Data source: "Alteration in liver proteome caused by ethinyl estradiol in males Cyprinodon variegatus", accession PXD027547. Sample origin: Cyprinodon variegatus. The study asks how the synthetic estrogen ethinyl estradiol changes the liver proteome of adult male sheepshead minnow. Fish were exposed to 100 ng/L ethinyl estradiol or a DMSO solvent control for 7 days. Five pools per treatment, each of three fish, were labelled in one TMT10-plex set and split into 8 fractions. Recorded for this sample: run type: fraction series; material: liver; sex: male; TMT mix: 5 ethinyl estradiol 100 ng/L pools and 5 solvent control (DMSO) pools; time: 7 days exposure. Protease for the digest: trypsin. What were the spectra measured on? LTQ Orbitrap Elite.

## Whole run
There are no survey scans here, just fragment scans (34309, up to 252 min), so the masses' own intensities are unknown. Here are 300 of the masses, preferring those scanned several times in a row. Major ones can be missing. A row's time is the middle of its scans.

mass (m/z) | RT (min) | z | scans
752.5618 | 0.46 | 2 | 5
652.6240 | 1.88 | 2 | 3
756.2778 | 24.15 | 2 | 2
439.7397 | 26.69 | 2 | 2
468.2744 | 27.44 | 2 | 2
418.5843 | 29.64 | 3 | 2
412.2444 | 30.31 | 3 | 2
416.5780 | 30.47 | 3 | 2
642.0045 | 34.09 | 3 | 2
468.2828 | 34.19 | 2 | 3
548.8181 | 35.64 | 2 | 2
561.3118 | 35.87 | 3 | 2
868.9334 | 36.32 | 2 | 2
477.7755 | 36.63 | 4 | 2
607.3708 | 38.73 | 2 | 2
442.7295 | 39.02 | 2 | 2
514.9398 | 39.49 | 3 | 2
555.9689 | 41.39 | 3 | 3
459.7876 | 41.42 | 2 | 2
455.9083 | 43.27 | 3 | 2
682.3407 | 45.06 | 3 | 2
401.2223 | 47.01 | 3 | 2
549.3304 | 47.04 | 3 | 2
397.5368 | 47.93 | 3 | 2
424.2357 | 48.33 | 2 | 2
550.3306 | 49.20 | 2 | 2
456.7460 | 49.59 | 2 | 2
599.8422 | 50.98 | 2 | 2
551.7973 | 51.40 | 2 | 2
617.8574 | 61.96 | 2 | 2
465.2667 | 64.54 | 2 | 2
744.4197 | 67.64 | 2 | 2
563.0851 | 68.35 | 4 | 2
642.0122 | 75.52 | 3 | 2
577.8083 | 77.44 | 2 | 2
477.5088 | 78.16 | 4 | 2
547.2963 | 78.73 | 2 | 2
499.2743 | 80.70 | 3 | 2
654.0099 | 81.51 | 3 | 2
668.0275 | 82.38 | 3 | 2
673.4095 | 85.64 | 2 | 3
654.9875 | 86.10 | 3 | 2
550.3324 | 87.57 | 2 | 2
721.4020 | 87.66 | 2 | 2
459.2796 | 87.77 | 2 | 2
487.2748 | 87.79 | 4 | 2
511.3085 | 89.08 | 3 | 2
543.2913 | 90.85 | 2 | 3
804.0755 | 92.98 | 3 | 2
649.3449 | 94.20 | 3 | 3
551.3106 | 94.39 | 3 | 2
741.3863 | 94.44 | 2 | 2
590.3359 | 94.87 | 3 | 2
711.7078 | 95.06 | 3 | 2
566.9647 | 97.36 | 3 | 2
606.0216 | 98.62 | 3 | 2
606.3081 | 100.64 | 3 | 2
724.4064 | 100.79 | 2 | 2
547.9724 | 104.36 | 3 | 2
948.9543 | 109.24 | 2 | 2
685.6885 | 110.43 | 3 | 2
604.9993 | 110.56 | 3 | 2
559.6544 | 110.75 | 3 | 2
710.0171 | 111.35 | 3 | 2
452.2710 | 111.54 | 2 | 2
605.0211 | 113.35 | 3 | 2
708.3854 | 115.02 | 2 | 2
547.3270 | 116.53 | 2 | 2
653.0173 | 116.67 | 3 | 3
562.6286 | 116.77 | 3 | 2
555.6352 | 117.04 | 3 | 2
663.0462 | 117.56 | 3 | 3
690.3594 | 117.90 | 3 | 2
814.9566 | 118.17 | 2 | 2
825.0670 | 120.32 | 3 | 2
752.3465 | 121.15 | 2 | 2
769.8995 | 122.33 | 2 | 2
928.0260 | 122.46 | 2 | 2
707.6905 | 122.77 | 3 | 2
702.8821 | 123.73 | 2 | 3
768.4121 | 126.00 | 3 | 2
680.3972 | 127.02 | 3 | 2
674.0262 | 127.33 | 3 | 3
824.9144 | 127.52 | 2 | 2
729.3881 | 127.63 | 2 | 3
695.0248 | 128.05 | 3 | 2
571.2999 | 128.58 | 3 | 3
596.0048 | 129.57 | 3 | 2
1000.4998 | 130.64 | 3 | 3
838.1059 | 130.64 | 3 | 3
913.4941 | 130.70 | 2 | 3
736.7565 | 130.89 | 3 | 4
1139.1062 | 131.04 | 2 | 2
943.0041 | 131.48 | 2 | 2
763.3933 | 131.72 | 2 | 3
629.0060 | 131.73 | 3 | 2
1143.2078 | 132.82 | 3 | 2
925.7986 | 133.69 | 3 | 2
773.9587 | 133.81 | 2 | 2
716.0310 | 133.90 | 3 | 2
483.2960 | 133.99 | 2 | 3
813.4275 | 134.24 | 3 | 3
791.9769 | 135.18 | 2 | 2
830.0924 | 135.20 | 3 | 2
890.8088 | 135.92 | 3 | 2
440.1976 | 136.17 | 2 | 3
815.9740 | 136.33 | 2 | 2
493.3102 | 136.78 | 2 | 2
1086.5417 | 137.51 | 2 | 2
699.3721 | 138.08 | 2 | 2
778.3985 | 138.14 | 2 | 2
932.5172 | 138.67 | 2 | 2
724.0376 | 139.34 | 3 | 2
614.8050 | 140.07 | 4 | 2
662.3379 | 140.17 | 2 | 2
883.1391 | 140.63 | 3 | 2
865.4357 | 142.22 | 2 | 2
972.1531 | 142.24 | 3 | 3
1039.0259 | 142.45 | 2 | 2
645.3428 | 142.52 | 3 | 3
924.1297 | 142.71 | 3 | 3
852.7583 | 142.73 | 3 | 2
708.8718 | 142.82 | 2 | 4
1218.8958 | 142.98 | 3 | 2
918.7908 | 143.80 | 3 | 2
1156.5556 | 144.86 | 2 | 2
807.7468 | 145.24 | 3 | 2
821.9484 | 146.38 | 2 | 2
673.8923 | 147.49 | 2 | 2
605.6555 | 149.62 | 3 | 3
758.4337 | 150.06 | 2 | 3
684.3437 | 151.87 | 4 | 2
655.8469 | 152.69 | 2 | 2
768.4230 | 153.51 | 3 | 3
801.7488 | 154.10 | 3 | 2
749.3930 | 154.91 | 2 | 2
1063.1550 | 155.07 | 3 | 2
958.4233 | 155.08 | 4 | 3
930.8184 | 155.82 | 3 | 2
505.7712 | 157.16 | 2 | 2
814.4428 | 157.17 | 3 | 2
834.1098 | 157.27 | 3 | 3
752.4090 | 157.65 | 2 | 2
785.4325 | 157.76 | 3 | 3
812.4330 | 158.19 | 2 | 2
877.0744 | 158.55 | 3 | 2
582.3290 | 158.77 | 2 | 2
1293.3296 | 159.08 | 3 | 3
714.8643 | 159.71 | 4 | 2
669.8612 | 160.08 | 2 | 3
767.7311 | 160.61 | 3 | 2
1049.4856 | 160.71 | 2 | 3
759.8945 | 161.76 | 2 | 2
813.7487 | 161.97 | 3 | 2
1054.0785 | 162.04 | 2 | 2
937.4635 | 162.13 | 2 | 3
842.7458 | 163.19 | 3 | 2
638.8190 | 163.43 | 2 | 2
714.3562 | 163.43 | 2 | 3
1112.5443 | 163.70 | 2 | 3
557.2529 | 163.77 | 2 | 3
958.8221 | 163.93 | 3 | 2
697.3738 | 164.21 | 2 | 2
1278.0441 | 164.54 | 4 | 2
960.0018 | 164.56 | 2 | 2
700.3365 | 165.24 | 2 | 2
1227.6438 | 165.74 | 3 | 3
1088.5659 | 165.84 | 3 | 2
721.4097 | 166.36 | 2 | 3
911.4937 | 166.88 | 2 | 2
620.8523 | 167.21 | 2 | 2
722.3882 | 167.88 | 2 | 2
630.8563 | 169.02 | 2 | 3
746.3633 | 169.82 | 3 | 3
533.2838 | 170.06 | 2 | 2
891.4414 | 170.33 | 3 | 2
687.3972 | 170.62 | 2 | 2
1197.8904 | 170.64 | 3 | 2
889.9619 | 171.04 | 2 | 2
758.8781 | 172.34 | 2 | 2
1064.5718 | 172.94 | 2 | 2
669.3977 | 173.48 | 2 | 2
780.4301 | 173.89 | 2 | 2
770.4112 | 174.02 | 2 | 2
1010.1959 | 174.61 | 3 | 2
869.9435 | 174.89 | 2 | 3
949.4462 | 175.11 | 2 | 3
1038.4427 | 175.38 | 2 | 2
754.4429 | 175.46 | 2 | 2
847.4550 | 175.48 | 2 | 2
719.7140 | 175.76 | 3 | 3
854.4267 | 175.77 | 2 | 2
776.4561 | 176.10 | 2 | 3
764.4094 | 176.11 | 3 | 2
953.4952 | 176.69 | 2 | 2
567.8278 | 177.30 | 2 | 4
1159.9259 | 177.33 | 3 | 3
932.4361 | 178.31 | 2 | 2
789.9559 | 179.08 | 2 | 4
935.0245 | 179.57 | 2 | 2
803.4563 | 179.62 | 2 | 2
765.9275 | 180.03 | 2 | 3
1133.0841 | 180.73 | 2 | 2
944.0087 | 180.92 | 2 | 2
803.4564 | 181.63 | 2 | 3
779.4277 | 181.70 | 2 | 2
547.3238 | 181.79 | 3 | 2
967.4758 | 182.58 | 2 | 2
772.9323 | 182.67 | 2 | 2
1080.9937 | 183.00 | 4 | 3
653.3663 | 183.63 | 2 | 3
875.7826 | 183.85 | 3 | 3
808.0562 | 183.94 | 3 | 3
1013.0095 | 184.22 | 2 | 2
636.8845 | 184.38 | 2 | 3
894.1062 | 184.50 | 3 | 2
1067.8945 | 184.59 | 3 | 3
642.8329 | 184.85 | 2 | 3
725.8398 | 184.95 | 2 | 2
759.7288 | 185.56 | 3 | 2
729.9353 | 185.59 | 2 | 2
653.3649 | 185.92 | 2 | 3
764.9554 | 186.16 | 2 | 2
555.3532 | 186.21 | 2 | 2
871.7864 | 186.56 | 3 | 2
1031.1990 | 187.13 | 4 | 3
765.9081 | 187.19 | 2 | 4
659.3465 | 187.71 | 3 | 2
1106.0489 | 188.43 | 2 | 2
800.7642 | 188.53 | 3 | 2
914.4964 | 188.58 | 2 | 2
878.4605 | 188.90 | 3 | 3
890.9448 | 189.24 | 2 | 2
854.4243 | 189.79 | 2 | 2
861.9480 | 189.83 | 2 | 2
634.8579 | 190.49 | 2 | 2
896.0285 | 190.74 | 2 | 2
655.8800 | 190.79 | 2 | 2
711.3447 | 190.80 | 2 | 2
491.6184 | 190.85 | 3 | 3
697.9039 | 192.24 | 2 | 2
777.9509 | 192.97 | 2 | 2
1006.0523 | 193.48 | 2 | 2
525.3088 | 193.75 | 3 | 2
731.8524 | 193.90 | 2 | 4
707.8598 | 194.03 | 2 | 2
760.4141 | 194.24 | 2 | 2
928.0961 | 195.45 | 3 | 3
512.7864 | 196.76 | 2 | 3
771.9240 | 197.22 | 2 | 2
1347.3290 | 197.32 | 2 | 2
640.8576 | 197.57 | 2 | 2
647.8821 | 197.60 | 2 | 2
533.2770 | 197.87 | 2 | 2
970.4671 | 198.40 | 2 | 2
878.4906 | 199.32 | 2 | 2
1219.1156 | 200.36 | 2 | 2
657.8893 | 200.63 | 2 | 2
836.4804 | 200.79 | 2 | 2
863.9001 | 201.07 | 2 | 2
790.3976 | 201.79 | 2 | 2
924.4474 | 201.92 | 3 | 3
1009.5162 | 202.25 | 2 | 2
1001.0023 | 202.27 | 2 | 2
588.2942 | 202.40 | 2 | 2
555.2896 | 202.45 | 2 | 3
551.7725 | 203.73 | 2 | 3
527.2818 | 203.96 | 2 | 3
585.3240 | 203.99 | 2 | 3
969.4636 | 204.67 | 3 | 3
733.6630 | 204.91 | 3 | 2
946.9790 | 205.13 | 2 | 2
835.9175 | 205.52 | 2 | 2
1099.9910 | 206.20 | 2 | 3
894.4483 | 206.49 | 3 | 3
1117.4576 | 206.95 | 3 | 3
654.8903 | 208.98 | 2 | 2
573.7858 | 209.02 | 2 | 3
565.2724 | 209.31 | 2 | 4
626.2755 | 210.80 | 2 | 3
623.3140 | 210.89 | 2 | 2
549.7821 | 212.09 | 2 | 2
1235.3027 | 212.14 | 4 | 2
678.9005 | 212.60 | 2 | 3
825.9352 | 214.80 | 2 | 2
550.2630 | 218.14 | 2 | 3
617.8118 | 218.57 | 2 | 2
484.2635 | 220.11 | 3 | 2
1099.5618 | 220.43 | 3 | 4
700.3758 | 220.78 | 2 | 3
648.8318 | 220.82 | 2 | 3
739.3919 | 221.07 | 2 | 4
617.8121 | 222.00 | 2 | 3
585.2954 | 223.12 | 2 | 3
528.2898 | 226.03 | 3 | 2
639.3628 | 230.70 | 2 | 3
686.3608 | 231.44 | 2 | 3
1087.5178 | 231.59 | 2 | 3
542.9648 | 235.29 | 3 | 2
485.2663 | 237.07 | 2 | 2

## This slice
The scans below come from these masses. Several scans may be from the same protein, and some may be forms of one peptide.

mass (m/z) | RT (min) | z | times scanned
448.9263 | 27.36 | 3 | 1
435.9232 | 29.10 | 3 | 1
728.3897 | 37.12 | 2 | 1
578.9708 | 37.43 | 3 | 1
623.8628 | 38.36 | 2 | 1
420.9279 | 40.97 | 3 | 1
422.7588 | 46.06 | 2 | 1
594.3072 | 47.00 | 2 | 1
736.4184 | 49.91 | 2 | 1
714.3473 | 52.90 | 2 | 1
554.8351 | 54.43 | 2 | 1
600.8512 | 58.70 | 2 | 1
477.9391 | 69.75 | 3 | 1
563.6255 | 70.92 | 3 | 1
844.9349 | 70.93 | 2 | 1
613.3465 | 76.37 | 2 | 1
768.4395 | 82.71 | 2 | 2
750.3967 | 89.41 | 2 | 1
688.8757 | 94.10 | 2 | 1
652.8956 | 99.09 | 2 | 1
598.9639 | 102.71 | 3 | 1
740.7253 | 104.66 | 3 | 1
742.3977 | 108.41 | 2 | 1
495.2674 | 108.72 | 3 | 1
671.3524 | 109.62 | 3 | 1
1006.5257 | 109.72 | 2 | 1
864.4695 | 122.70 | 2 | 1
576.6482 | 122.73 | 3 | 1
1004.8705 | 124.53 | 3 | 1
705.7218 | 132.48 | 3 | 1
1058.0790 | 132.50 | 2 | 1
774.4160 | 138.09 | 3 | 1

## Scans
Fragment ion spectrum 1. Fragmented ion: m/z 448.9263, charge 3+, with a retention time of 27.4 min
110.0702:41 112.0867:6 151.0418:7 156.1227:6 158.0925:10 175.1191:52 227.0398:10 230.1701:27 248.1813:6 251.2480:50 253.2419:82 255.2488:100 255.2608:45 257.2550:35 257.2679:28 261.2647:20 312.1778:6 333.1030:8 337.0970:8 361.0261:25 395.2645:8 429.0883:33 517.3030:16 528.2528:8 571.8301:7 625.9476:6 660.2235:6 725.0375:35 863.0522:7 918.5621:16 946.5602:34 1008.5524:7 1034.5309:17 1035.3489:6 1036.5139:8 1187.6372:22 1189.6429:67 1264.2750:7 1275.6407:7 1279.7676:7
Top hit: [+229.1629]-TK[+229.1629]EESHR
Match confidence: 80%
Runners-up: none of these (prob. 20%)
Fragment annotation: immonium H (110.0702), immonium R-NH3 (112.0867), y1-NH3 (158.0925), y1 (175.1191), whole tag (230.1701), y2 (312.1778), b5^2 (517.3030), y4 (528.2528), a4 (918.5621), b4 (946.5602)

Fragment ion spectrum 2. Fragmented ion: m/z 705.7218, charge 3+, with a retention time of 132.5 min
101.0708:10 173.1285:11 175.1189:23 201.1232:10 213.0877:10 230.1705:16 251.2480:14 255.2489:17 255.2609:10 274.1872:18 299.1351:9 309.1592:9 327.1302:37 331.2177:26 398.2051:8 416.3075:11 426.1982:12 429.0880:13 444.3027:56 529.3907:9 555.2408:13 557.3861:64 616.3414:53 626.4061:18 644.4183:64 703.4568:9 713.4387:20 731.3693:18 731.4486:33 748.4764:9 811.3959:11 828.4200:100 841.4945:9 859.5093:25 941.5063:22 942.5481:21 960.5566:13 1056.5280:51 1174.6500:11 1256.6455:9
Top hit: [+229.1629]-TILSSQTVDLPDNVEVR
Match confidence: 99%
Fragment annotation: immonium Q (101.0708), int. LS-CO (173.1285), y1 (175.1189), int. LS (201.1232), int. PD (213.0877), whole tag (230.1705), y2 (274.1872), int. PDN (327.1302), b1 (331.2177), a2 (416.3075), int. PDNV (426.1982), b2 (444.3027), a3 (529.3907), int. PDNVE (555.2408), b3 (557.3861), y5 (616.3414), b4-H2O (626.4061), b4 (644.4183), a5 (703.4568), b5-H2O (713.4387), y6 (731.3693), b5 (731.4486), y7-NH3 (811.3959), y7 (828.4200), b6-H2O (841.4945), b6 (859.5093), y8 (941.5063), b7-H2O (942.5481), b7 (960.5566), y9 (1056.5280), b9 (1174.6500), y11 (1256.6455)

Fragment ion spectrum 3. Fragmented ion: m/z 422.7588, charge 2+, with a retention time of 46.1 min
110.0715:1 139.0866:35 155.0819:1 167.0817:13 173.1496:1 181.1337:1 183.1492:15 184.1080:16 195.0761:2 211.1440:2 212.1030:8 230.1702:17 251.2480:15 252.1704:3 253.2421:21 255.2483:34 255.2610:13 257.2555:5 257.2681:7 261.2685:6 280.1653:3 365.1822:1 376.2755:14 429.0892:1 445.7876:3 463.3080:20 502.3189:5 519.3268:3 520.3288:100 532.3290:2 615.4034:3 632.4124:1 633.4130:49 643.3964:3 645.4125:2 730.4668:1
Top hit: no peptide assigned

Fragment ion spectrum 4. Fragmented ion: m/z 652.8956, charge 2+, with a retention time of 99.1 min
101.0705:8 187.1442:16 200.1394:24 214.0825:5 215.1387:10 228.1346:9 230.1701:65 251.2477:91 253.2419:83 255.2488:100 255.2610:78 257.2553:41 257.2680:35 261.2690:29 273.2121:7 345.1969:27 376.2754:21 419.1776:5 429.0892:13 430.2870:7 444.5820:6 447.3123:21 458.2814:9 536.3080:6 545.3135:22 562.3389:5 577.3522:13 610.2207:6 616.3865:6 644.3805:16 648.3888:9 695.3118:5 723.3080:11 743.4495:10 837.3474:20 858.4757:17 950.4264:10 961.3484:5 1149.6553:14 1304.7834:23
Top hit: [+229.1629]-DLSVVDAK[+229.1629]
Match confidence: 99%
Fragment annotation: whole tag (230.1701), b1 (345.1969), y1 (376.2754), a2 (430.2870), y2 (447.3123), b2 (458.2814), b3 (545.3135), y3 (562.3389), a4 (616.3865), b4 (644.3805), b5 (743.4495), b6 (858.4757), prec (1304.7834)

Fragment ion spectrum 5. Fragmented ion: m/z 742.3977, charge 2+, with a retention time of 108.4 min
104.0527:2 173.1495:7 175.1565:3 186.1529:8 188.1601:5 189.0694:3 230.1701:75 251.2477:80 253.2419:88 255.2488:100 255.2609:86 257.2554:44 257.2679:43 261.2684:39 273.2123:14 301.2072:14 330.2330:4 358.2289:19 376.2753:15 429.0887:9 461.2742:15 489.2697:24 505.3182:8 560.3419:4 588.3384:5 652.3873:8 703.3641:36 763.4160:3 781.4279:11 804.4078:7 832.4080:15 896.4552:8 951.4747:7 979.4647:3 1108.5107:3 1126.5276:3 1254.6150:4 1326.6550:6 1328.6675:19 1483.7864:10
Top hit: [+229.1629]-AGMVDEFEK[+229.1629]
Match confidence: 99%
Fragment annotation: immonium M (104.0527), whole tag (230.1701), a1 (273.2123), b1 (301.2072), a2 (330.2330), b2 (358.2289), y1 (376.2753), a3 (461.2742), b3 (489.2697), y2 (505.3182), a4 (560.3419), b4 (588.3384), y3 (652.3873), b5 (703.3641), y4-H2O (763.4160), y4 (781.4279), a6 (804.4078), b6 (832.4080), y5 (896.4552), b8 (1108.5107), prec (1483.7864)

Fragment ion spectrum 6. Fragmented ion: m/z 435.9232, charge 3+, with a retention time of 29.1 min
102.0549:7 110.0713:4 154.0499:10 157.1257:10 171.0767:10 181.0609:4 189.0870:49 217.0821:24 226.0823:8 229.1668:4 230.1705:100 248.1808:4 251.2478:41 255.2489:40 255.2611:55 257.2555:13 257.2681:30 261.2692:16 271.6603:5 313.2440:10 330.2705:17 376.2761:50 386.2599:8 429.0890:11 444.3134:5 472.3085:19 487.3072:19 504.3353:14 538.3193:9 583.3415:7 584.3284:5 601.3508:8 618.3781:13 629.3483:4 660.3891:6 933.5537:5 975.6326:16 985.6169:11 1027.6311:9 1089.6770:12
Top hit: SENK[+229.1629]NQK[+229.1629]
Match confidence: 99%
Fragment annotation: immonium E (102.0549), a2 (189.0870), b2 (217.0821), whole tag (230.1705), y1 (376.2761), y2-NH3 (487.3072), y2 (504.3353), y3-NH3 (601.3508), y3 (618.3781), y4 (975.6326), y5 (1089.6770)

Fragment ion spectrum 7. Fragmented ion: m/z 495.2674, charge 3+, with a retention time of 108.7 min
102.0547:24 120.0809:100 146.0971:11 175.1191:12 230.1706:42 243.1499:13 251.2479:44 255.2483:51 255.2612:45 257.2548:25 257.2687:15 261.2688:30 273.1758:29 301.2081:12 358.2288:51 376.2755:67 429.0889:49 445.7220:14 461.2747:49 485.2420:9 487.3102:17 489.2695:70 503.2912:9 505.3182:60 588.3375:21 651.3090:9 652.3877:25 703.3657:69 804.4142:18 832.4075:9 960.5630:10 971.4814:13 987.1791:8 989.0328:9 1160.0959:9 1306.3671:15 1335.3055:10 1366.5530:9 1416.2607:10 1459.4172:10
The same neutral mass as scan 5, at another charge and at about the same time. Shared peaks include scan 5's b2, b3, b4, b5, b6, y1, y2 and y3.
Top hit: [+229.1629]-AGMVDEFEK[+229.1629]
Match confidence: 99%
Fragment annotation: immonium E (102.0547), immonium F (120.0809), whole tag (230.1706), b1 (301.2081), b2 (358.2288), y1 (376.2755), a3 (461.2747), y2-H2O (487.3102), b3 (489.2695), y2 (505.3182), b4 (588.3375), y3 (652.3877), b5 (703.3657), a6 (804.4142), b6 (832.4075)

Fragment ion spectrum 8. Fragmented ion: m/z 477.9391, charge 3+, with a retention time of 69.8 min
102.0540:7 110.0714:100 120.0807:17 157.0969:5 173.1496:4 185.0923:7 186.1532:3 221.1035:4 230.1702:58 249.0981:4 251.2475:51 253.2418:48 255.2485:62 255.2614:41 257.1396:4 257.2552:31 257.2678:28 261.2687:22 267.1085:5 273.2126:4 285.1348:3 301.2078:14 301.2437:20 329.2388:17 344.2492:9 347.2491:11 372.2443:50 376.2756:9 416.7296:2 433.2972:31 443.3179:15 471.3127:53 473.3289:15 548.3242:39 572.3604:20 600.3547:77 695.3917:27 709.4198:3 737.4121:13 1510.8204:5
Top hit: [+229.1629]-AAVEHFDGK[+229.1629]
Match confidence: 99%
Fragment annotation: immonium E (102.0540), immonium H (110.0714), immonium F (120.0807), whole tag (230.1702), int. EH-H2O (249.0981), int. HF-CO (257.1396), int. EH (267.1085), a1 (273.2126), int. HF (285.1348), b1 (301.2078), a2 (344.2492), b2 (372.2443), y1 (376.2756), y5^2 (416.7296), y2 (433.2972), a3 (443.3179), b3 (471.3127), y3 (548.3242), a4 (572.3604), b4 (600.3547), y4 (695.3917), a5 (709.4198), b5 (737.4121)

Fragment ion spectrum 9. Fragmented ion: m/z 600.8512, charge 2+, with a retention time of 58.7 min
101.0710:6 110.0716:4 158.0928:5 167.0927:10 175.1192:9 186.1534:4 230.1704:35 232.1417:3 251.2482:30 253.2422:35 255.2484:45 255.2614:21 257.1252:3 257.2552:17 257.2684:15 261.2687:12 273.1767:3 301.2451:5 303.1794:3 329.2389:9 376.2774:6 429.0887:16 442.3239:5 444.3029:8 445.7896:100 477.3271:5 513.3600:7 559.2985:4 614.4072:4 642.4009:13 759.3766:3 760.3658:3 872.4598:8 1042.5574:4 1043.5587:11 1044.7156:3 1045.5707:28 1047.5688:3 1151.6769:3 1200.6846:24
Top hit: [+229.1629]-VLAEQQAGR
Match confidence: 90%
Fragment annotation: immonium Q (101.0710), y1-NH3 (158.0928), y1 (175.1192), whole tag (230.1704), y2 (232.1417), a1 (301.2451), y3 (303.1794), b1 (329.2389), b2 (442.3239), b3 (513.3600), y5 (559.2985), a4 (614.4072), b4 (642.4009), y7 (759.3766), y8 (872.4598), prec (1200.6846)

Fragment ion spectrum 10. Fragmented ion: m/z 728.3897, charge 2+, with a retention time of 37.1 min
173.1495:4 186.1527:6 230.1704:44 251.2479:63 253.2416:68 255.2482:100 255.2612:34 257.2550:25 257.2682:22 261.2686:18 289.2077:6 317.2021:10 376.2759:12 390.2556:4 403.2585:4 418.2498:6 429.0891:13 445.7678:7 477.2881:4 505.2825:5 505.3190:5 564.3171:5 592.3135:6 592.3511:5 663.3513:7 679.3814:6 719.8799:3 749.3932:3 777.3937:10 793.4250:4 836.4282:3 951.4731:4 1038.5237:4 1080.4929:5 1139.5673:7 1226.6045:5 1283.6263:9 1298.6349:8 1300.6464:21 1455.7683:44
Top hit: [+229.1629]-STSSANSSEK[+229.1629]
Match confidence: 99%
Fragment annotation: whole tag (230.1704), a1 (289.2077), b1 (317.2021), y1 (376.2759), a2 (390.2556), b2 (418.2498), a3 (477.2881), b3 (505.2825), y2 (505.3190), a4 (564.3171), b4 (592.3135), y3 (592.3511), b5 (663.3513), y4 (679.3814), prec-NH3^2 (719.8799), b6 (777.3937), y5 (793.4250), y8 (1038.5237), b9 (1080.4929), y9 (1139.5673), prec (1455.7683)

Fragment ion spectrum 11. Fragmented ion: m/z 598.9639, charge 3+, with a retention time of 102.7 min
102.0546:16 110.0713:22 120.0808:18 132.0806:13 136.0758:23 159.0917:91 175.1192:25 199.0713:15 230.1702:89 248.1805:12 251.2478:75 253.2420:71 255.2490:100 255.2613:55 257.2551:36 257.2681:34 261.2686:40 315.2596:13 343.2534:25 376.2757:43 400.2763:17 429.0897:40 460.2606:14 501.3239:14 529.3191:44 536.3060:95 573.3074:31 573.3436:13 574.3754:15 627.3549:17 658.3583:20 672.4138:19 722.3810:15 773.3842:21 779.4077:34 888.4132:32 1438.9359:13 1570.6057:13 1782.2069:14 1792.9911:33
Top hit: [+229.1629]-IGEEDDQGWC[+57.0215]K[+229.1629]
Match confidence: 99%
Fragment annotation: immonium E (102.0546), immonium W (159.0917), whole tag (230.1702), a1 (315.2596), b1 (343.2534), y1 (376.2757), b2 (400.2763), a3 (501.3239), b3 (529.3191), y2 (536.3060), b4 (658.3583), y3 (722.3810), b5 (773.3842), y4 (779.4077), b6 (888.4132)

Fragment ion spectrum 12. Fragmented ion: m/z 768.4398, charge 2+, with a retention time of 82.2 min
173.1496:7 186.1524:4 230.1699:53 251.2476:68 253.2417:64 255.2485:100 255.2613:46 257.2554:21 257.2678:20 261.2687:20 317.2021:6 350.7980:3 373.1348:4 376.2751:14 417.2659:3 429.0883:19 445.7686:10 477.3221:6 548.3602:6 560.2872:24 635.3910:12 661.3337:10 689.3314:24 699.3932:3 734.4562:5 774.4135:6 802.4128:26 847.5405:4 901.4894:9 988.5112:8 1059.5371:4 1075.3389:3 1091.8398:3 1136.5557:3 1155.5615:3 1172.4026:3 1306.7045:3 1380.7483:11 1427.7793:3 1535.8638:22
Top hit: [+229.1629]-SQDELVSATK[+229.1629]
Match confidence: 99%
Fragment annotation: whole tag (230.1699), b1 (317.2021), int. QDE (373.1348), y1 (376.2751), a2 (417.2659), y2 (477.3221), y3 (548.3602), b3 (560.2872), y4 (635.3910), a4 (661.3337), b4 (689.3314), y5 (734.4562), a5 (774.4135), b5 (802.4128), y6 (847.5405), b6 (901.4894), b7 (988.5112), prec (1535.8638)

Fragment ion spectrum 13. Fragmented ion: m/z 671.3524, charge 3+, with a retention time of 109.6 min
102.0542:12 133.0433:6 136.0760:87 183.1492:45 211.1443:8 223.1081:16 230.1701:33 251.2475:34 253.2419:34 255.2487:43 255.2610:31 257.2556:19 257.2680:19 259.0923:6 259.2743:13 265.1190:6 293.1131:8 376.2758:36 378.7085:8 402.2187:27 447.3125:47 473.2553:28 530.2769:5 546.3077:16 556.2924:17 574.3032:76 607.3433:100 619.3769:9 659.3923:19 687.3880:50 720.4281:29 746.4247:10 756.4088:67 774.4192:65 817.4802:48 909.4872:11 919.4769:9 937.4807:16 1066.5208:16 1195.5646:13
Top hit: [+229.1629]-GDATLSYEEPIC[+57.0215]AK[+229.1629]
Match confidence: 99%
Fragment annotation: immonium E (102.0542), immonium C(cam) (133.0433), immonium Y (136.0760), int. PI-CO (183.1492), int. PI (211.1443), whole tag (230.1701), int. EE (259.0923), int. YE-CO (265.1190), int. YE (293.1131), y1 (376.2758), b2 (402.2187), y2 (447.3125), b3 (473.2553), a4 (546.3077), b4-H2O (556.2924), b4 (574.3032), y3 (607.3433), a5 (659.3923), b5 (687.3880), y4 (720.4281), a6 (746.4247), b6-H2O (756.4088), b6 (774.4192), y5 (817.4802), a7 (909.4872), b7-H2O (919.4769), b7 (937.4807), b8 (1066.5208), b9 (1195.5646)

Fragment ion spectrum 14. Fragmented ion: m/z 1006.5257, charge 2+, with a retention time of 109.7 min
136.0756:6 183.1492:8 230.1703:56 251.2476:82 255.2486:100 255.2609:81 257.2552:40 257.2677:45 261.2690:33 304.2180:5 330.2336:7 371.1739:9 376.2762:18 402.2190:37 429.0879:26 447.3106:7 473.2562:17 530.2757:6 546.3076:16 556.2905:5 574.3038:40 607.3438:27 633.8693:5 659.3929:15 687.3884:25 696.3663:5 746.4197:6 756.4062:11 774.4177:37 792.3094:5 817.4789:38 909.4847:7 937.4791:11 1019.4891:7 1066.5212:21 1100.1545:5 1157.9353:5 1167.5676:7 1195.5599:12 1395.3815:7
Same neutral mass as scan 13, at another charge and at about the same time. Shared peaks include that scan's b6, b7, b8, b9, y1, y2, y3 and y5.
Top hit: [+229.1629]-GDATLSYEEPIC[+57.0215]AK[+229.1629]
Match confidence: 99%
Fragment annotation: immonium Y (136.0756), whole tag (230.1703), int. PIC[+57.0215] (371.1739), y1 (376.2762), b2 (402.2190), y2 (447.3106), b3 (473.2562), a4 (546.3076), b4-H2O (556.2905), b4 (574.3038), y3 (607.3438), a5 (659.3929), b5 (687.3884), a6 (746.4197), b6-H2O (756.4062), b6 (774.4177), y5 (817.4789), a7 (909.4847), b7 (937.4791), b8 (1066.5212), a9 (1167.5676), b9 (1195.5599)

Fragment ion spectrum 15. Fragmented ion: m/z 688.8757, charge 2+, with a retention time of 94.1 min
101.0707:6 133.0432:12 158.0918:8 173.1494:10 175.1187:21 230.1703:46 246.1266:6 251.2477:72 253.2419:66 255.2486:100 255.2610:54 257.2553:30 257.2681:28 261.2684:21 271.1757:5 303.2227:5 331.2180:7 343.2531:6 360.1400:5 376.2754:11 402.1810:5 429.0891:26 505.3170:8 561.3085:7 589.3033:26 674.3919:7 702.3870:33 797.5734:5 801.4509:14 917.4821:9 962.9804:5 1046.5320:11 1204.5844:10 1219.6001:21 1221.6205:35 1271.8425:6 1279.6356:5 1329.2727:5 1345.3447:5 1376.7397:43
Top hit: [+229.1629]-TEELVQC[+57.0215]IR
Match confidence: 95%
Fragment annotation: immonium Q (101.0707), immonium C(cam) (133.0432), y1-NH3 (158.0918), y1 (175.1187), whole tag (230.1703), y2-NH3 (271.1757), a1 (303.2227), b1 (331.2180), a3 (561.3085), b3 (589.3033), a4 (674.3919), b4 (702.3870), b5 (801.4509), y7 (917.4821), y8 (1046.5320), prec (1376.7397)

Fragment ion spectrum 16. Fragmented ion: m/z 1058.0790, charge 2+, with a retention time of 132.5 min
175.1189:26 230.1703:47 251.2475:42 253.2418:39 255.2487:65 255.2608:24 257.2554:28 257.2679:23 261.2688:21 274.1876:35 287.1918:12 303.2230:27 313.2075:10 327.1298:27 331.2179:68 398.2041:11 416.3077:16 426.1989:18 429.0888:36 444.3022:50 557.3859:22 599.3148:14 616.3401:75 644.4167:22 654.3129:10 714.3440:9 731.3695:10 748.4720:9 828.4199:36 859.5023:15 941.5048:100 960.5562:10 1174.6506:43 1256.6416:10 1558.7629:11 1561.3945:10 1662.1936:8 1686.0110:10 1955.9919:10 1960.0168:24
The same neutral mass as scan 2, at another charge and at about the same time. Recurring here: that scan's b9, y1, y2, y5, y6, y7, y8 and y11.
Top hit: [+229.1629]-TILSSQTVDLPDNVEVR
Match confidence: 99%
Fragment annotation: y1 (175.1189), whole tag (230.1703), y2 (274.1876), a1 (303.2230), int. PDN (327.1298), b1 (331.2179), a2 (416.3077), int. PDNV (426.1989), b2 (444.3022), b3 (557.3859), y5-NH3 (599.3148), y5 (616.3401), b4 (644.4167), int. PDNVEV (654.3129), y6-NH3 (714.3440), y6 (731.3695), y7 (828.4199), b6 (859.5023), y8 (941.5048), b7 (960.5562), b9 (1174.6506), y11 (1256.6416), y14 (1558.7629)

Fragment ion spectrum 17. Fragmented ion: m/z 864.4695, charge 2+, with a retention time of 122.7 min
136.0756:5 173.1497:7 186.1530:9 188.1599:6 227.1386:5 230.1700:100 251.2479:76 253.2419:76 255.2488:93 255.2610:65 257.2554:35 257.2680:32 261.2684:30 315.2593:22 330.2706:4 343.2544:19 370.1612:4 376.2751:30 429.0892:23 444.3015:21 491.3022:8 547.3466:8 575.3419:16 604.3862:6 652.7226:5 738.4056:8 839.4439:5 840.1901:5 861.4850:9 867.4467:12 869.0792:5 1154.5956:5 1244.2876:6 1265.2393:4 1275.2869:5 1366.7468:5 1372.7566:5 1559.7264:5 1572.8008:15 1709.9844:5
Top hit: [+229.1629]-ITMYEQELDK[+229.1629]
Match confidence: 99%
Fragment annotation: immonium Y (136.0756), whole tag (230.1700), a1 (315.2593), b1 (343.2544), y1 (376.2751), b2 (444.3015), y2 (491.3022), a3 (547.3466), b3 (575.3419), y3 (604.3862), b4 (738.4056), y5 (861.4850), b5 (867.4467)

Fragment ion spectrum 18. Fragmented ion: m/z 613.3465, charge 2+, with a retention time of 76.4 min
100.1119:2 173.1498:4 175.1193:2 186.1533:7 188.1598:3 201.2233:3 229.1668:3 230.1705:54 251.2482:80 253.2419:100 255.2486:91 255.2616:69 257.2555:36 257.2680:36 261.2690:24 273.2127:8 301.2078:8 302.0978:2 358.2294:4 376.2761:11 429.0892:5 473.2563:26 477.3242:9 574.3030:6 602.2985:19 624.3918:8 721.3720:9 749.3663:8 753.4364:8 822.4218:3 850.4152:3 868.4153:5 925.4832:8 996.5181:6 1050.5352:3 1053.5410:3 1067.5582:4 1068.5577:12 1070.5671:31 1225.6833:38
Top hit: [+229.1629]-AGDEFTK[+229.1629]
Match confidence: 99%
Fragment annotation: whole tag (230.1705), a1 (273.2127), b1 (301.2078), b2 (358.2294), y1 (376.2761), b3 (473.2563), y2 (477.3242), a4 (574.3030), b4 (602.2985), y3 (624.3918), a5 (721.3720), b5 (749.3663), y4 (753.4364), a6 (822.4218), b6 (850.4152), y6 (925.4832), prec (1225.6833)

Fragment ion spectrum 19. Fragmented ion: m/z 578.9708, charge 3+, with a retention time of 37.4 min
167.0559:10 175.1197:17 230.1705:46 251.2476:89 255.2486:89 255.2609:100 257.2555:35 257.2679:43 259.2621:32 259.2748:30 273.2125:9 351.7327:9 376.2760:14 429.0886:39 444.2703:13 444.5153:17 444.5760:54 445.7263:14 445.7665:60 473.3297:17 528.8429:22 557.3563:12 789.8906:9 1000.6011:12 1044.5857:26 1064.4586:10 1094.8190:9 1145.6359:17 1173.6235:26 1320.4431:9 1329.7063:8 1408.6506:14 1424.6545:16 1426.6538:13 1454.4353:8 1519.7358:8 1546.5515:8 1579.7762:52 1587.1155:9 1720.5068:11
Top hit: [+229.1629]-DK[+229.1629]NNNEVQC[+57.0215]R
Match confidence: 50%
Runners-up: none of these (prob. 50%)
Fragment annotation: y1 (175.1197), whole tag (230.1705), b2^2 (351.7327), b5 (1044.5857), a6 (1145.6359), b6 (1173.6235)

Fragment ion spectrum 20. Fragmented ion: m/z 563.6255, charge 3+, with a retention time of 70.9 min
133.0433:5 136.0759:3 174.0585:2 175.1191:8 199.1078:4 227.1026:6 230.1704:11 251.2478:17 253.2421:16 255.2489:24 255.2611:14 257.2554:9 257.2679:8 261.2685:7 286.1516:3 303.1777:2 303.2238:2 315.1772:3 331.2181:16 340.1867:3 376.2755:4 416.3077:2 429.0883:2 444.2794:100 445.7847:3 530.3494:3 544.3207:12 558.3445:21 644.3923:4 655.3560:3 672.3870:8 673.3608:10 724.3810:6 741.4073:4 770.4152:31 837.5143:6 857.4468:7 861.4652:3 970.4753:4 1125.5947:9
Top hit: [+229.1629]-TLNNC[+57.0215]SPELQQR
Match confidence: 99%
Fragment annotation: immonium C(cam) (133.0433), y1 (175.1191), whole tag (230.1704), y2-NH3 (286.1516), y2 (303.1777), a1 (303.2238), b1 (331.2181), int. PEL (340.1867), a2 (416.3077), a3 (530.3494), y4 (544.3207), b3 (558.3445), a4 (644.3923), b4-NH3 (655.3560), b4 (672.3870), y5 (673.3608), y6 (770.4152), y7 (857.4468)

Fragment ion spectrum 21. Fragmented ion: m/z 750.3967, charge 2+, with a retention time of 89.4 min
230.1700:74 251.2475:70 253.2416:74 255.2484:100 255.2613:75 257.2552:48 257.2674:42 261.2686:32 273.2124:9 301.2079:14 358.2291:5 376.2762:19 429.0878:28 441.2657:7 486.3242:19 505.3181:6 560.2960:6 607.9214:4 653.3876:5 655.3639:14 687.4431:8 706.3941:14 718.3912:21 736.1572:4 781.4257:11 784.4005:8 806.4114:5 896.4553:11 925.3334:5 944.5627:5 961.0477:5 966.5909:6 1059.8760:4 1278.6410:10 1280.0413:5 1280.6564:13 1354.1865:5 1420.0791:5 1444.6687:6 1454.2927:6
Against scan 5, the neutral mass is about 16.00 Da heavier. Recurring here: scan 5's b1, b2, y1, y2, y4 and y5.
Top hit: [+229.1629]-AGM[+15.9949]VDEFEK[+229.1629]
Match confidence: 90%
Fragment annotation: whole tag (230.1700), a1 (273.2124), b1 (301.2079), b2 (358.2291), y1 (376.2762), b3-CH4SO (441.2657), y2 (505.3181), b5-CH4SO (655.3639), prec-CH4SO^2 (718.3912), y4 (781.4257), b6-CH4SO (784.4005), y5 (896.4553)

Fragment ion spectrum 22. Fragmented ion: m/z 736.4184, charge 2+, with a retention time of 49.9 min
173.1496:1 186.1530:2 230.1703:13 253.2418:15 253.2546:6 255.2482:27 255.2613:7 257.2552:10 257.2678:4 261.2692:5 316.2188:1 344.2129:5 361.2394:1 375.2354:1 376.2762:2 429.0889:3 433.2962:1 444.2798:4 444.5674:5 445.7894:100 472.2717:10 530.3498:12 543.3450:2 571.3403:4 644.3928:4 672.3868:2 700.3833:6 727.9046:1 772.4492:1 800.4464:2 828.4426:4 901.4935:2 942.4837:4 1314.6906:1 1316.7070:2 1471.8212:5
Top hit: [+229.1629]-NQVEQNPGK[+229.1629]
Match confidence: 99%
Fragment annotation: whole tag (230.1703), a1 (316.2188), b1 (344.2129), y1 (376.2762), y2 (433.2962), a2 (444.2798), b2 (472.2717), y3 (530.3498), a3 (543.3450), b3 (571.3403), y4 (644.3928), a4 (672.3868), b4 (700.3833), prec-NH3^2 (727.9046), y5 (772.4492), a5 (800.4464), b5 (828.4426), y6 (901.4935), b6 (942.4837), prec (1471.8212)

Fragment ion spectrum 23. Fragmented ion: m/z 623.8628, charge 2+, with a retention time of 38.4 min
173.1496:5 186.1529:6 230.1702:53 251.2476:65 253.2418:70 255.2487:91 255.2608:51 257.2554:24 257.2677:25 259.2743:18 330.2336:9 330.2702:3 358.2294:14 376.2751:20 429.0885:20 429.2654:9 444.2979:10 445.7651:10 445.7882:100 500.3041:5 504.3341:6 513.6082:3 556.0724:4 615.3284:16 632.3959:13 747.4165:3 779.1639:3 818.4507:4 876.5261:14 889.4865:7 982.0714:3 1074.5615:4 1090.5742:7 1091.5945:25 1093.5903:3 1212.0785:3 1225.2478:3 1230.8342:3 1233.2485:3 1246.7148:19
Top hit: [+229.1629]-QAADQQK[+229.1629]
Match confidence: 90%
Fragment annotation: whole tag (230.1702), a1 (330.2336), b1 (358.2294), y1 (376.2751), b2 (429.2654), b3 (500.3041), y2 (504.3341), b4 (615.3284), y3 (632.3959), y4 (747.4165), y5 (818.4507), y6 (889.4865), prec (1246.7148)

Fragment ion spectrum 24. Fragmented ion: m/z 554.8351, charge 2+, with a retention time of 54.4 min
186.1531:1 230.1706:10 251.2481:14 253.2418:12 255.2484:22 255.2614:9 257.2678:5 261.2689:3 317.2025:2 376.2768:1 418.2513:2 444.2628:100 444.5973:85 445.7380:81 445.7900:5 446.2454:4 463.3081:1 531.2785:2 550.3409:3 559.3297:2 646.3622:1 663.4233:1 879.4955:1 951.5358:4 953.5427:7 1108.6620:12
Top hit: [+229.1629]-SEIIYVR
Match confidence: 90%
Fragment annotation: whole tag (230.1706), b1 (317.2025), a2 (418.2513), b2 (446.2454), y4 (550.3409), b3 (559.3297), y5 (663.4233), prec (1108.6620)

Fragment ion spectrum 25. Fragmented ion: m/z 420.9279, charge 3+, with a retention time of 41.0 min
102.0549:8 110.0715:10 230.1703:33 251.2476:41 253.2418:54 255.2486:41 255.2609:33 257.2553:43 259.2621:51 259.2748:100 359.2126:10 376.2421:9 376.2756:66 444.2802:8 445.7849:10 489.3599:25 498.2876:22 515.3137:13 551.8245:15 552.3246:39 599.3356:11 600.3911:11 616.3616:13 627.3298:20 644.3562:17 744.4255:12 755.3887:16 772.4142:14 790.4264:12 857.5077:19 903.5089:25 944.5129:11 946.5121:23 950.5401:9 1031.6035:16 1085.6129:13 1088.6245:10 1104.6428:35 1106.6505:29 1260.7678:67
Top hit: [+229.1629]-ERDAAIK[+229.1629]
Match confidence: 95%
Fragment annotation: immonium E (102.0549), whole tag (230.1703), b1 (359.2126), y1 (376.2756), y2 (489.3599), b2-NH3 (498.2876), b2 (515.3137), b5-NH3 (755.3887), b5 (772.4142), prec (1260.7678)

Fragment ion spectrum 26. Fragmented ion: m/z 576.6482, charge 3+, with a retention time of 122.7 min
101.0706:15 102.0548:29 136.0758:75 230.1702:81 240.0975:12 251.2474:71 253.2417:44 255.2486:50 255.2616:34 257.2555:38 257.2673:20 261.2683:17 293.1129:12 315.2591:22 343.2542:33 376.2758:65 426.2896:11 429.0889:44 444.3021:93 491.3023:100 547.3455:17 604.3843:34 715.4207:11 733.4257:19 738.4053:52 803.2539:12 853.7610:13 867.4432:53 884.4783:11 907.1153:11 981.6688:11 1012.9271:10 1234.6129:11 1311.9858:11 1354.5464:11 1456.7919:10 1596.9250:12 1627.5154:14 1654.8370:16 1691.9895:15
The same neutral mass as scan 17, in a different charge state and at about the same time. Shared peaks include that scan's b1, b2, b4, b5, y1, y2 and y3.
Top hit: [+229.1629]-ITMYEQELDK[+229.1629]
Match confidence: 99%
Fragment annotation: immonium Q (101.0706), immonium E (102.0548), immonium Y (136.0758), whole tag (230.1702), int. YE (293.1129), a1 (315.2591), b1 (343.2542), y1 (376.2758), b2-H2O (426.2896), b2 (444.3021), y2 (491.3023), a3 (547.3455), y3 (604.3843), y4-H2O (715.4207), y4 (733.4257), b4 (738.4053), b5 (867.4432)

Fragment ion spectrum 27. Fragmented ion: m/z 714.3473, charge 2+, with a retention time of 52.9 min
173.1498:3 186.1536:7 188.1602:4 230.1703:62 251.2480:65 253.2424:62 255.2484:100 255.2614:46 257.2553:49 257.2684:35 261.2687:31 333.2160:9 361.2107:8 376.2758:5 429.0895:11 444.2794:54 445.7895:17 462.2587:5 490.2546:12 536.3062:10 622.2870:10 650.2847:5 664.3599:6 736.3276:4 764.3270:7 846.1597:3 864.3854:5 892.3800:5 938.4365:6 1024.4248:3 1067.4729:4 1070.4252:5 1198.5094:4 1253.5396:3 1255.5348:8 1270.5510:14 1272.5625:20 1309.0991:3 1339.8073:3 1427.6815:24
Top hit: [+229.1629]-MEC[+57.0215]NQC[+57.0215]K[+229.1629]
Match confidence: 90%
Fragment annotation: whole tag (230.1703), a1 (333.2160), b1 (361.2107), y1 (376.2758), a2 (462.2587), b2 (490.2546), y2 (536.3062), a3 (622.2870), b3 (650.2847), y3 (664.3599), a4 (736.3276), b4 (764.3270), a5 (864.3854), b5 (892.3800), y5 (938.4365), y6 (1067.4729), prec (1427.6815)

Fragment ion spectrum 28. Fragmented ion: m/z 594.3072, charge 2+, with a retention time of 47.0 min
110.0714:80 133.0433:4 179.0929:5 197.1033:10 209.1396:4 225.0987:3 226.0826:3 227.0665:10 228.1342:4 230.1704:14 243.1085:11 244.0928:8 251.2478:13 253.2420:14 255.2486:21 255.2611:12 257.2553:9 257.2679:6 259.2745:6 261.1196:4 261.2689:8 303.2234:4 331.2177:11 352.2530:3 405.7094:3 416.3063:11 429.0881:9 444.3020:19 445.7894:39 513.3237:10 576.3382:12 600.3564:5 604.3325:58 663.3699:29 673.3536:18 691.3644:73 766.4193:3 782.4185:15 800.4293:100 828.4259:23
Top hit: [+229.1629]-TIC[+57.0215]SHVQN
Match confidence: 99%
Fragment annotation: immonium H (110.0714), immonium C(cam) (133.0433), int. SH-CO (197.1033), int. SH (225.0987), int. VQ (228.1342), whole tag (230.1704), y2-H2O (243.1085), y2-NH3 (244.0928), y2 (261.1196), a1 (303.2234), b1 (331.2177), b5-H2O^2 (405.7094), a2 (416.3063), b2 (444.3020), a3 (576.3382), b3 (604.3325), a4 (663.3699), b4-H2O (673.3536), b4 (691.3644), a5 (800.4293), b5 (828.4259)

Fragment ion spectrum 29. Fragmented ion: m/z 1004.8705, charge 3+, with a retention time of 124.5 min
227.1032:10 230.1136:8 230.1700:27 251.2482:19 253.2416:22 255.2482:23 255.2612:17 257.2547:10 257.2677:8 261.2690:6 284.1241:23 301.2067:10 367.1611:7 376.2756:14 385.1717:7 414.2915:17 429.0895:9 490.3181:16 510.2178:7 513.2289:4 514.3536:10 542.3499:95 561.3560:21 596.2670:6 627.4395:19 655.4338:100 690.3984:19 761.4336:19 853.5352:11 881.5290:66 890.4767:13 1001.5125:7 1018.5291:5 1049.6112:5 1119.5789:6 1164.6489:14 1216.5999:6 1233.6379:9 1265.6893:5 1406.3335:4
Top hit: [+229.1629]-ALQIPEPADTQTATINTQEAEANK[+229.1629]
Match confidence: 99%
Fragment annotation: int. PE (227.1032), int. TQ (230.1136), whole tag (230.1700), int. PAD (284.1241), b1 (301.2067), y1 (376.2756), int. PADT (385.1717), b2 (414.2915), y2 (490.3181), int. PEPAD (510.2178), int. PADTQ (513.2289), a3 (514.3536), b3 (542.3499), y3 (561.3560), a4 (627.4395), b4 (655.4338), y4 (690.3984), y5 (761.4336), a6 (853.5352), b6 (881.5290), y6 (890.4767), y7-NH3 (1001.5125), y7 (1018.5291), b8 (1049.6112), y8 (1119.5789), b9 (1164.6489), y9-NH3 (1216.5999), y9 (1233.6379), b10 (1265.6893)

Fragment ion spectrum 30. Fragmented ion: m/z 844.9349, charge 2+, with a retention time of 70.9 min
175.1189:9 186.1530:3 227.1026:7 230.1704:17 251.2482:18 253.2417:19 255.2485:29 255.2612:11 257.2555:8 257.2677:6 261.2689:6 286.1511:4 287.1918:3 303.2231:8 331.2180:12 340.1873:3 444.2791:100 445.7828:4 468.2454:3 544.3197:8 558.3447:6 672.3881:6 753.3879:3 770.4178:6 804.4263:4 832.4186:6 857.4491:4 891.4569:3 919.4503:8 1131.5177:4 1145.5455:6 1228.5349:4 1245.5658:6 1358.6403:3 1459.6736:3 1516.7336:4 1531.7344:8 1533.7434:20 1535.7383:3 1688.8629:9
Same neutral mass as scan 20, at another charge and at about the same time. Recurring here: that scan's b1, b3, b4, y1, y4, y6 and y7.
Top hit: [+229.1629]-TLNNC[+57.0215]SPELQQR
Match confidence: 99%
Fragment annotation: y1 (175.1189), whole tag (230.1704), y2-NH3 (286.1511), a1 (303.2231), b1 (331.2180), int. PEL (340.1873), int. PELQ (468.2454), y4 (544.3197), b3 (558.3447), b4 (672.3881), y6-NH3 (753.3879), y6 (770.4178), a5 (804.4263), b5 (832.4186), y7 (857.4491), a6 (891.4569), b6 (919.4503), y9 (1131.5177), b8 (1145.5455), y10-NH3 (1228.5349), y10 (1245.5658), y11 (1358.6403), prec (1688.8629)

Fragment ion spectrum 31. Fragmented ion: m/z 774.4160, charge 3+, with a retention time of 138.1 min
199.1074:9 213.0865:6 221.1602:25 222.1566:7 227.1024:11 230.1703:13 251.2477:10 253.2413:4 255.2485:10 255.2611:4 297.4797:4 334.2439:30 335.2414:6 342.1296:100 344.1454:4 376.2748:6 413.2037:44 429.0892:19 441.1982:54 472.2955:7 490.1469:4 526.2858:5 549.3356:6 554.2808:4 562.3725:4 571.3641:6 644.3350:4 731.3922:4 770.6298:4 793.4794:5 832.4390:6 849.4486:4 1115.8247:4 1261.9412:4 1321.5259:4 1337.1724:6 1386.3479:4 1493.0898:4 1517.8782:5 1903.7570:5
Top hit: [+229.1629]-IEVC[+57.0215]TLTPDTIGDDSVK[+229.1629]
Match confidence: 90%
Fragment annotation: whole tag (230.1703), y1 (376.2748), b2 (472.2955), y3 (562.3725), b3 (571.3641), b4 (731.3922), b5 (832.4390), y6 (849.4486)

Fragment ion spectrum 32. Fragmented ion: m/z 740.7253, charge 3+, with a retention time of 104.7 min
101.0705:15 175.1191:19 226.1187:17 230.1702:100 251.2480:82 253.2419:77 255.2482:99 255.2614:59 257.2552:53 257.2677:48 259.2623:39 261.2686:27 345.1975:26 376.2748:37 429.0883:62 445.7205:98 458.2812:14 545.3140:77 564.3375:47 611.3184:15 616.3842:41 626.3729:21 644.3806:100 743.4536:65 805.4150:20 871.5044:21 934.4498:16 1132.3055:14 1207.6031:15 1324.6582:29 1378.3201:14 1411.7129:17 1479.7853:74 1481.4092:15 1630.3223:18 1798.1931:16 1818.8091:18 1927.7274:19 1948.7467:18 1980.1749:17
Top hit: [+229.1629]-DISVVQESPAGSQEGMK[+229.1629]
Match confidence: 99%
Fragment annotation: immonium Q (101.0705), int. PAG (226.1187), whole tag (230.1702), b1 (345.1975), y1 (376.2748), b2 (458.2812), b3 (545.3140), y3 (564.3375), a4 (616.3842), b4-H2O (626.3729), b4 (644.3806), b5 (743.4536), b6 (871.5044)

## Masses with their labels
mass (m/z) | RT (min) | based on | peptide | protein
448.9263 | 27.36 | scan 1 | [+229.1629]-TK[+229.1629]EESHR (uncertain) | Organic cation transporter-like protein 2 (A0A3Q2DRY5), if the peptide is right
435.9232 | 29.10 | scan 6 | SENK[+229.1629]NQK[+229.1629] | Organic cation transporter-like protein 2 (A0A3Q2DRY5)
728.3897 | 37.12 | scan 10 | [+229.1629]-STSSANSSEK[+229.1629] | Protein kinase C and casein kinase substrate in neurons 2 (A0A3Q2GI53)
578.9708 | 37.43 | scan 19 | [+229.1629]-DK[+229.1629]NNNEVQC[+57.0215]R (only a guess) | L-2-hydroxyglutarate dehydrogenase, mitochondrial (A0A3Q2CI73), if the peptide is right
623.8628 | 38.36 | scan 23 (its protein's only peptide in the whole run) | [+229.1629]-QAADQQK[+229.1629] | RDX (rests on one peptide)
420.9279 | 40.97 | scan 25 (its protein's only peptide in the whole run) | [+229.1629]-ERDAAIK[+229.1629] | Cryptochrome circadian regulator 3a (A0A3Q2D434) (rests on one peptide)
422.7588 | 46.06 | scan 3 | no label | -
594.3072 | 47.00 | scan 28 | [+229.1629]-TIC[+57.0215]SHVQN | Large ribosomal subunit protein uL6 (A0A3Q2CKD1)
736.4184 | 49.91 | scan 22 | [+229.1629]-NQVEQNPGK[+229.1629] | Heterogeneous nuclear ribonucleoprotein Ub (A0A3Q2CDJ7)
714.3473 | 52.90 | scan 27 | [+229.1629]-MEC[+57.0215]NQC[+57.0215]K[+229.1629] | EWS RNA-binding protein 1b (A0A3Q2D020)
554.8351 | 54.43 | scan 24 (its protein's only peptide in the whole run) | [+229.1629]-SEIIYVR | Tyrosine-protein kinase receptor (A0A3Q2DGV9) (rests on one peptide)
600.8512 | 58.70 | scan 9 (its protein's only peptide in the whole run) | [+229.1629]-VLAEQQAGR | RNA-binding protein 14 (A0A3Q2E763) (rests on one peptide)
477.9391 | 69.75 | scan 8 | [+229.1629]-AAVEHFDGK[+229.1629] | EWS RNA-binding protein 1b (A0A3Q2D020)
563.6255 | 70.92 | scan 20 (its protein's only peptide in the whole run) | [+229.1629]-TLNNC[+57.0215]SPELQQR | Carbonyl reductase [NADPH] 1-like (A0A3Q2D9J1) (rests on one peptide)
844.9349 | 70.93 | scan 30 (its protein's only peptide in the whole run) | [+229.1629]-TLNNC[+57.0215]SPELQQR | Carbonyl reductase [NADPH] 1-like (A0A3Q2D9J1) (rests on one peptide)
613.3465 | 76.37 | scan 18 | [+229.1629]-AGDEFTK[+229.1629] | Protein kinase C and casein kinase substrate in neurons 2 (A0A3Q2GI53)
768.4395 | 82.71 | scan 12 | [+229.1629]-SQDELVSATK[+229.1629] | Carboxylic ester hydrolase (A0A3Q2D3P2)
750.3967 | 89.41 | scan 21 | [+229.1629]-AGM[+15.9949]VDEFEK[+229.1629] | ATP synthase subunit d, mitochondrial (A0A3Q2EHS2)
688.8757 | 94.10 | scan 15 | [+229.1629]-TEELVQC[+57.0215]IR | Carboxylic ester hydrolase (A0A3Q2D3P2)
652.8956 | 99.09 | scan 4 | [+229.1629]-DLSVVDAK[+229.1629] | L-2-hydroxyglutarate dehydrogenase, mitochondrial (A0A3Q2CI73)
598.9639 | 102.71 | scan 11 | [+229.1629]-IGEEDDQGWC[+57.0215]K[+229.1629] | Protein kinase C and casein kinase substrate in neurons 2 (A0A3Q2GI53)
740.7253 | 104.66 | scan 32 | [+229.1629]-DISVVQESPAGSQEGMK[+229.1629] | L-2-hydroxyglutarate dehydrogenase, mitochondrial (A0A3Q2CI73)
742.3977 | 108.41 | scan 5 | [+229.1629]-AGMVDEFEK[+229.1629] | ATP synthase subunit d, mitochondrial (A0A3Q2EHS2)
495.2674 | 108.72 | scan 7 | [+229.1629]-AGMVDEFEK[+229.1629] | ATP synthase subunit d, mitochondrial (A0A3Q2EHS2)
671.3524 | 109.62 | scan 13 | [+229.1629]-GDATLSYEEPIC[+57.0215]AK[+229.1629] | EWS RNA-binding protein 1b (A0A3Q2D020)
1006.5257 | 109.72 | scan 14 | [+229.1629]-GDATLSYEEPIC[+57.0215]AK[+229.1629] | EWS RNA-binding protein 1b (A0A3Q2D020)
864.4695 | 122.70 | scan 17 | [+229.1629]-ITMYEQELDK[+229.1629] | ATP synthase subunit d, mitochondrial (A0A3Q2EHS2)
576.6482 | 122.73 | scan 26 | [+229.1629]-ITMYEQELDK[+229.1629] | ATP synthase subunit d, mitochondrial (A0A3Q2EHS2)
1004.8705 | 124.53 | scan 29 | [+229.1629]-ALQIPEPADTQTATINTQEAEANK[+229.1629] | ATP synthase subunit d, mitochondrial (A0A3Q2EHS2)
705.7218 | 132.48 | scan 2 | [+229.1629]-TILSSQTVDLPDNVEVR | Large ribosomal subunit protein uL6 (A0A3Q2CKD1)
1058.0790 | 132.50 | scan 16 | [+229.1629]-TILSSQTVDLPDNVEVR | Large ribosomal subunit protein uL6 (A0A3Q2CKD1)
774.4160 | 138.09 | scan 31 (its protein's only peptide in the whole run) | [+229.1629]-IEVC[+57.0215]TLTPDTIGDDSVK[+229.1629] | Calpain 2, (m/II) large subunit b (A0A3Q2DV95) (rests on one peptide)

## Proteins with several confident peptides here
- Scans 2, 16 and 28: 2 peptides of Large ribosomal subunit protein uL6 (A0A3Q2CKD1). These scans cover residues 3-19 and 72-79 of its 192 residues.
- Scans 4 and 32: 2 peptides of L-2-hydroxyglutarate dehydrogenase, mitochondrial (A0A3Q2CI73). These scans cover residues 147-154 and 205-221 of its 447 residues. Scan 19 may belong here too.
- Scans 5, 7, 17, 21, 26 and 29: 3 peptides of ATP synthase subunit d, mitochondrial (A0A3Q2EHS2). These scans cover residues 64-72, 76-99 and 112-121 of its 161 residues.
- Scans 8, 13, 14 and 27: 3 peptides of EWS RNA-binding protein 1b (A0A3Q2D020). These scans cover residues 372-394 and 483-489 of its 602 residues.
- Scans 10, 11 and 18: 3 peptides of Protein kinase C and casein kinase substrate in neurons 2 (A0A3Q2GI53). These scans cover residues 357-366 and 420-437 of its 457 residues.
- Scans 12 and 15: 2 peptides of Carboxylic ester hydrolase (A0A3Q2D3P2). These scans cover residues 278-286 and 289-298 of its 556 residues.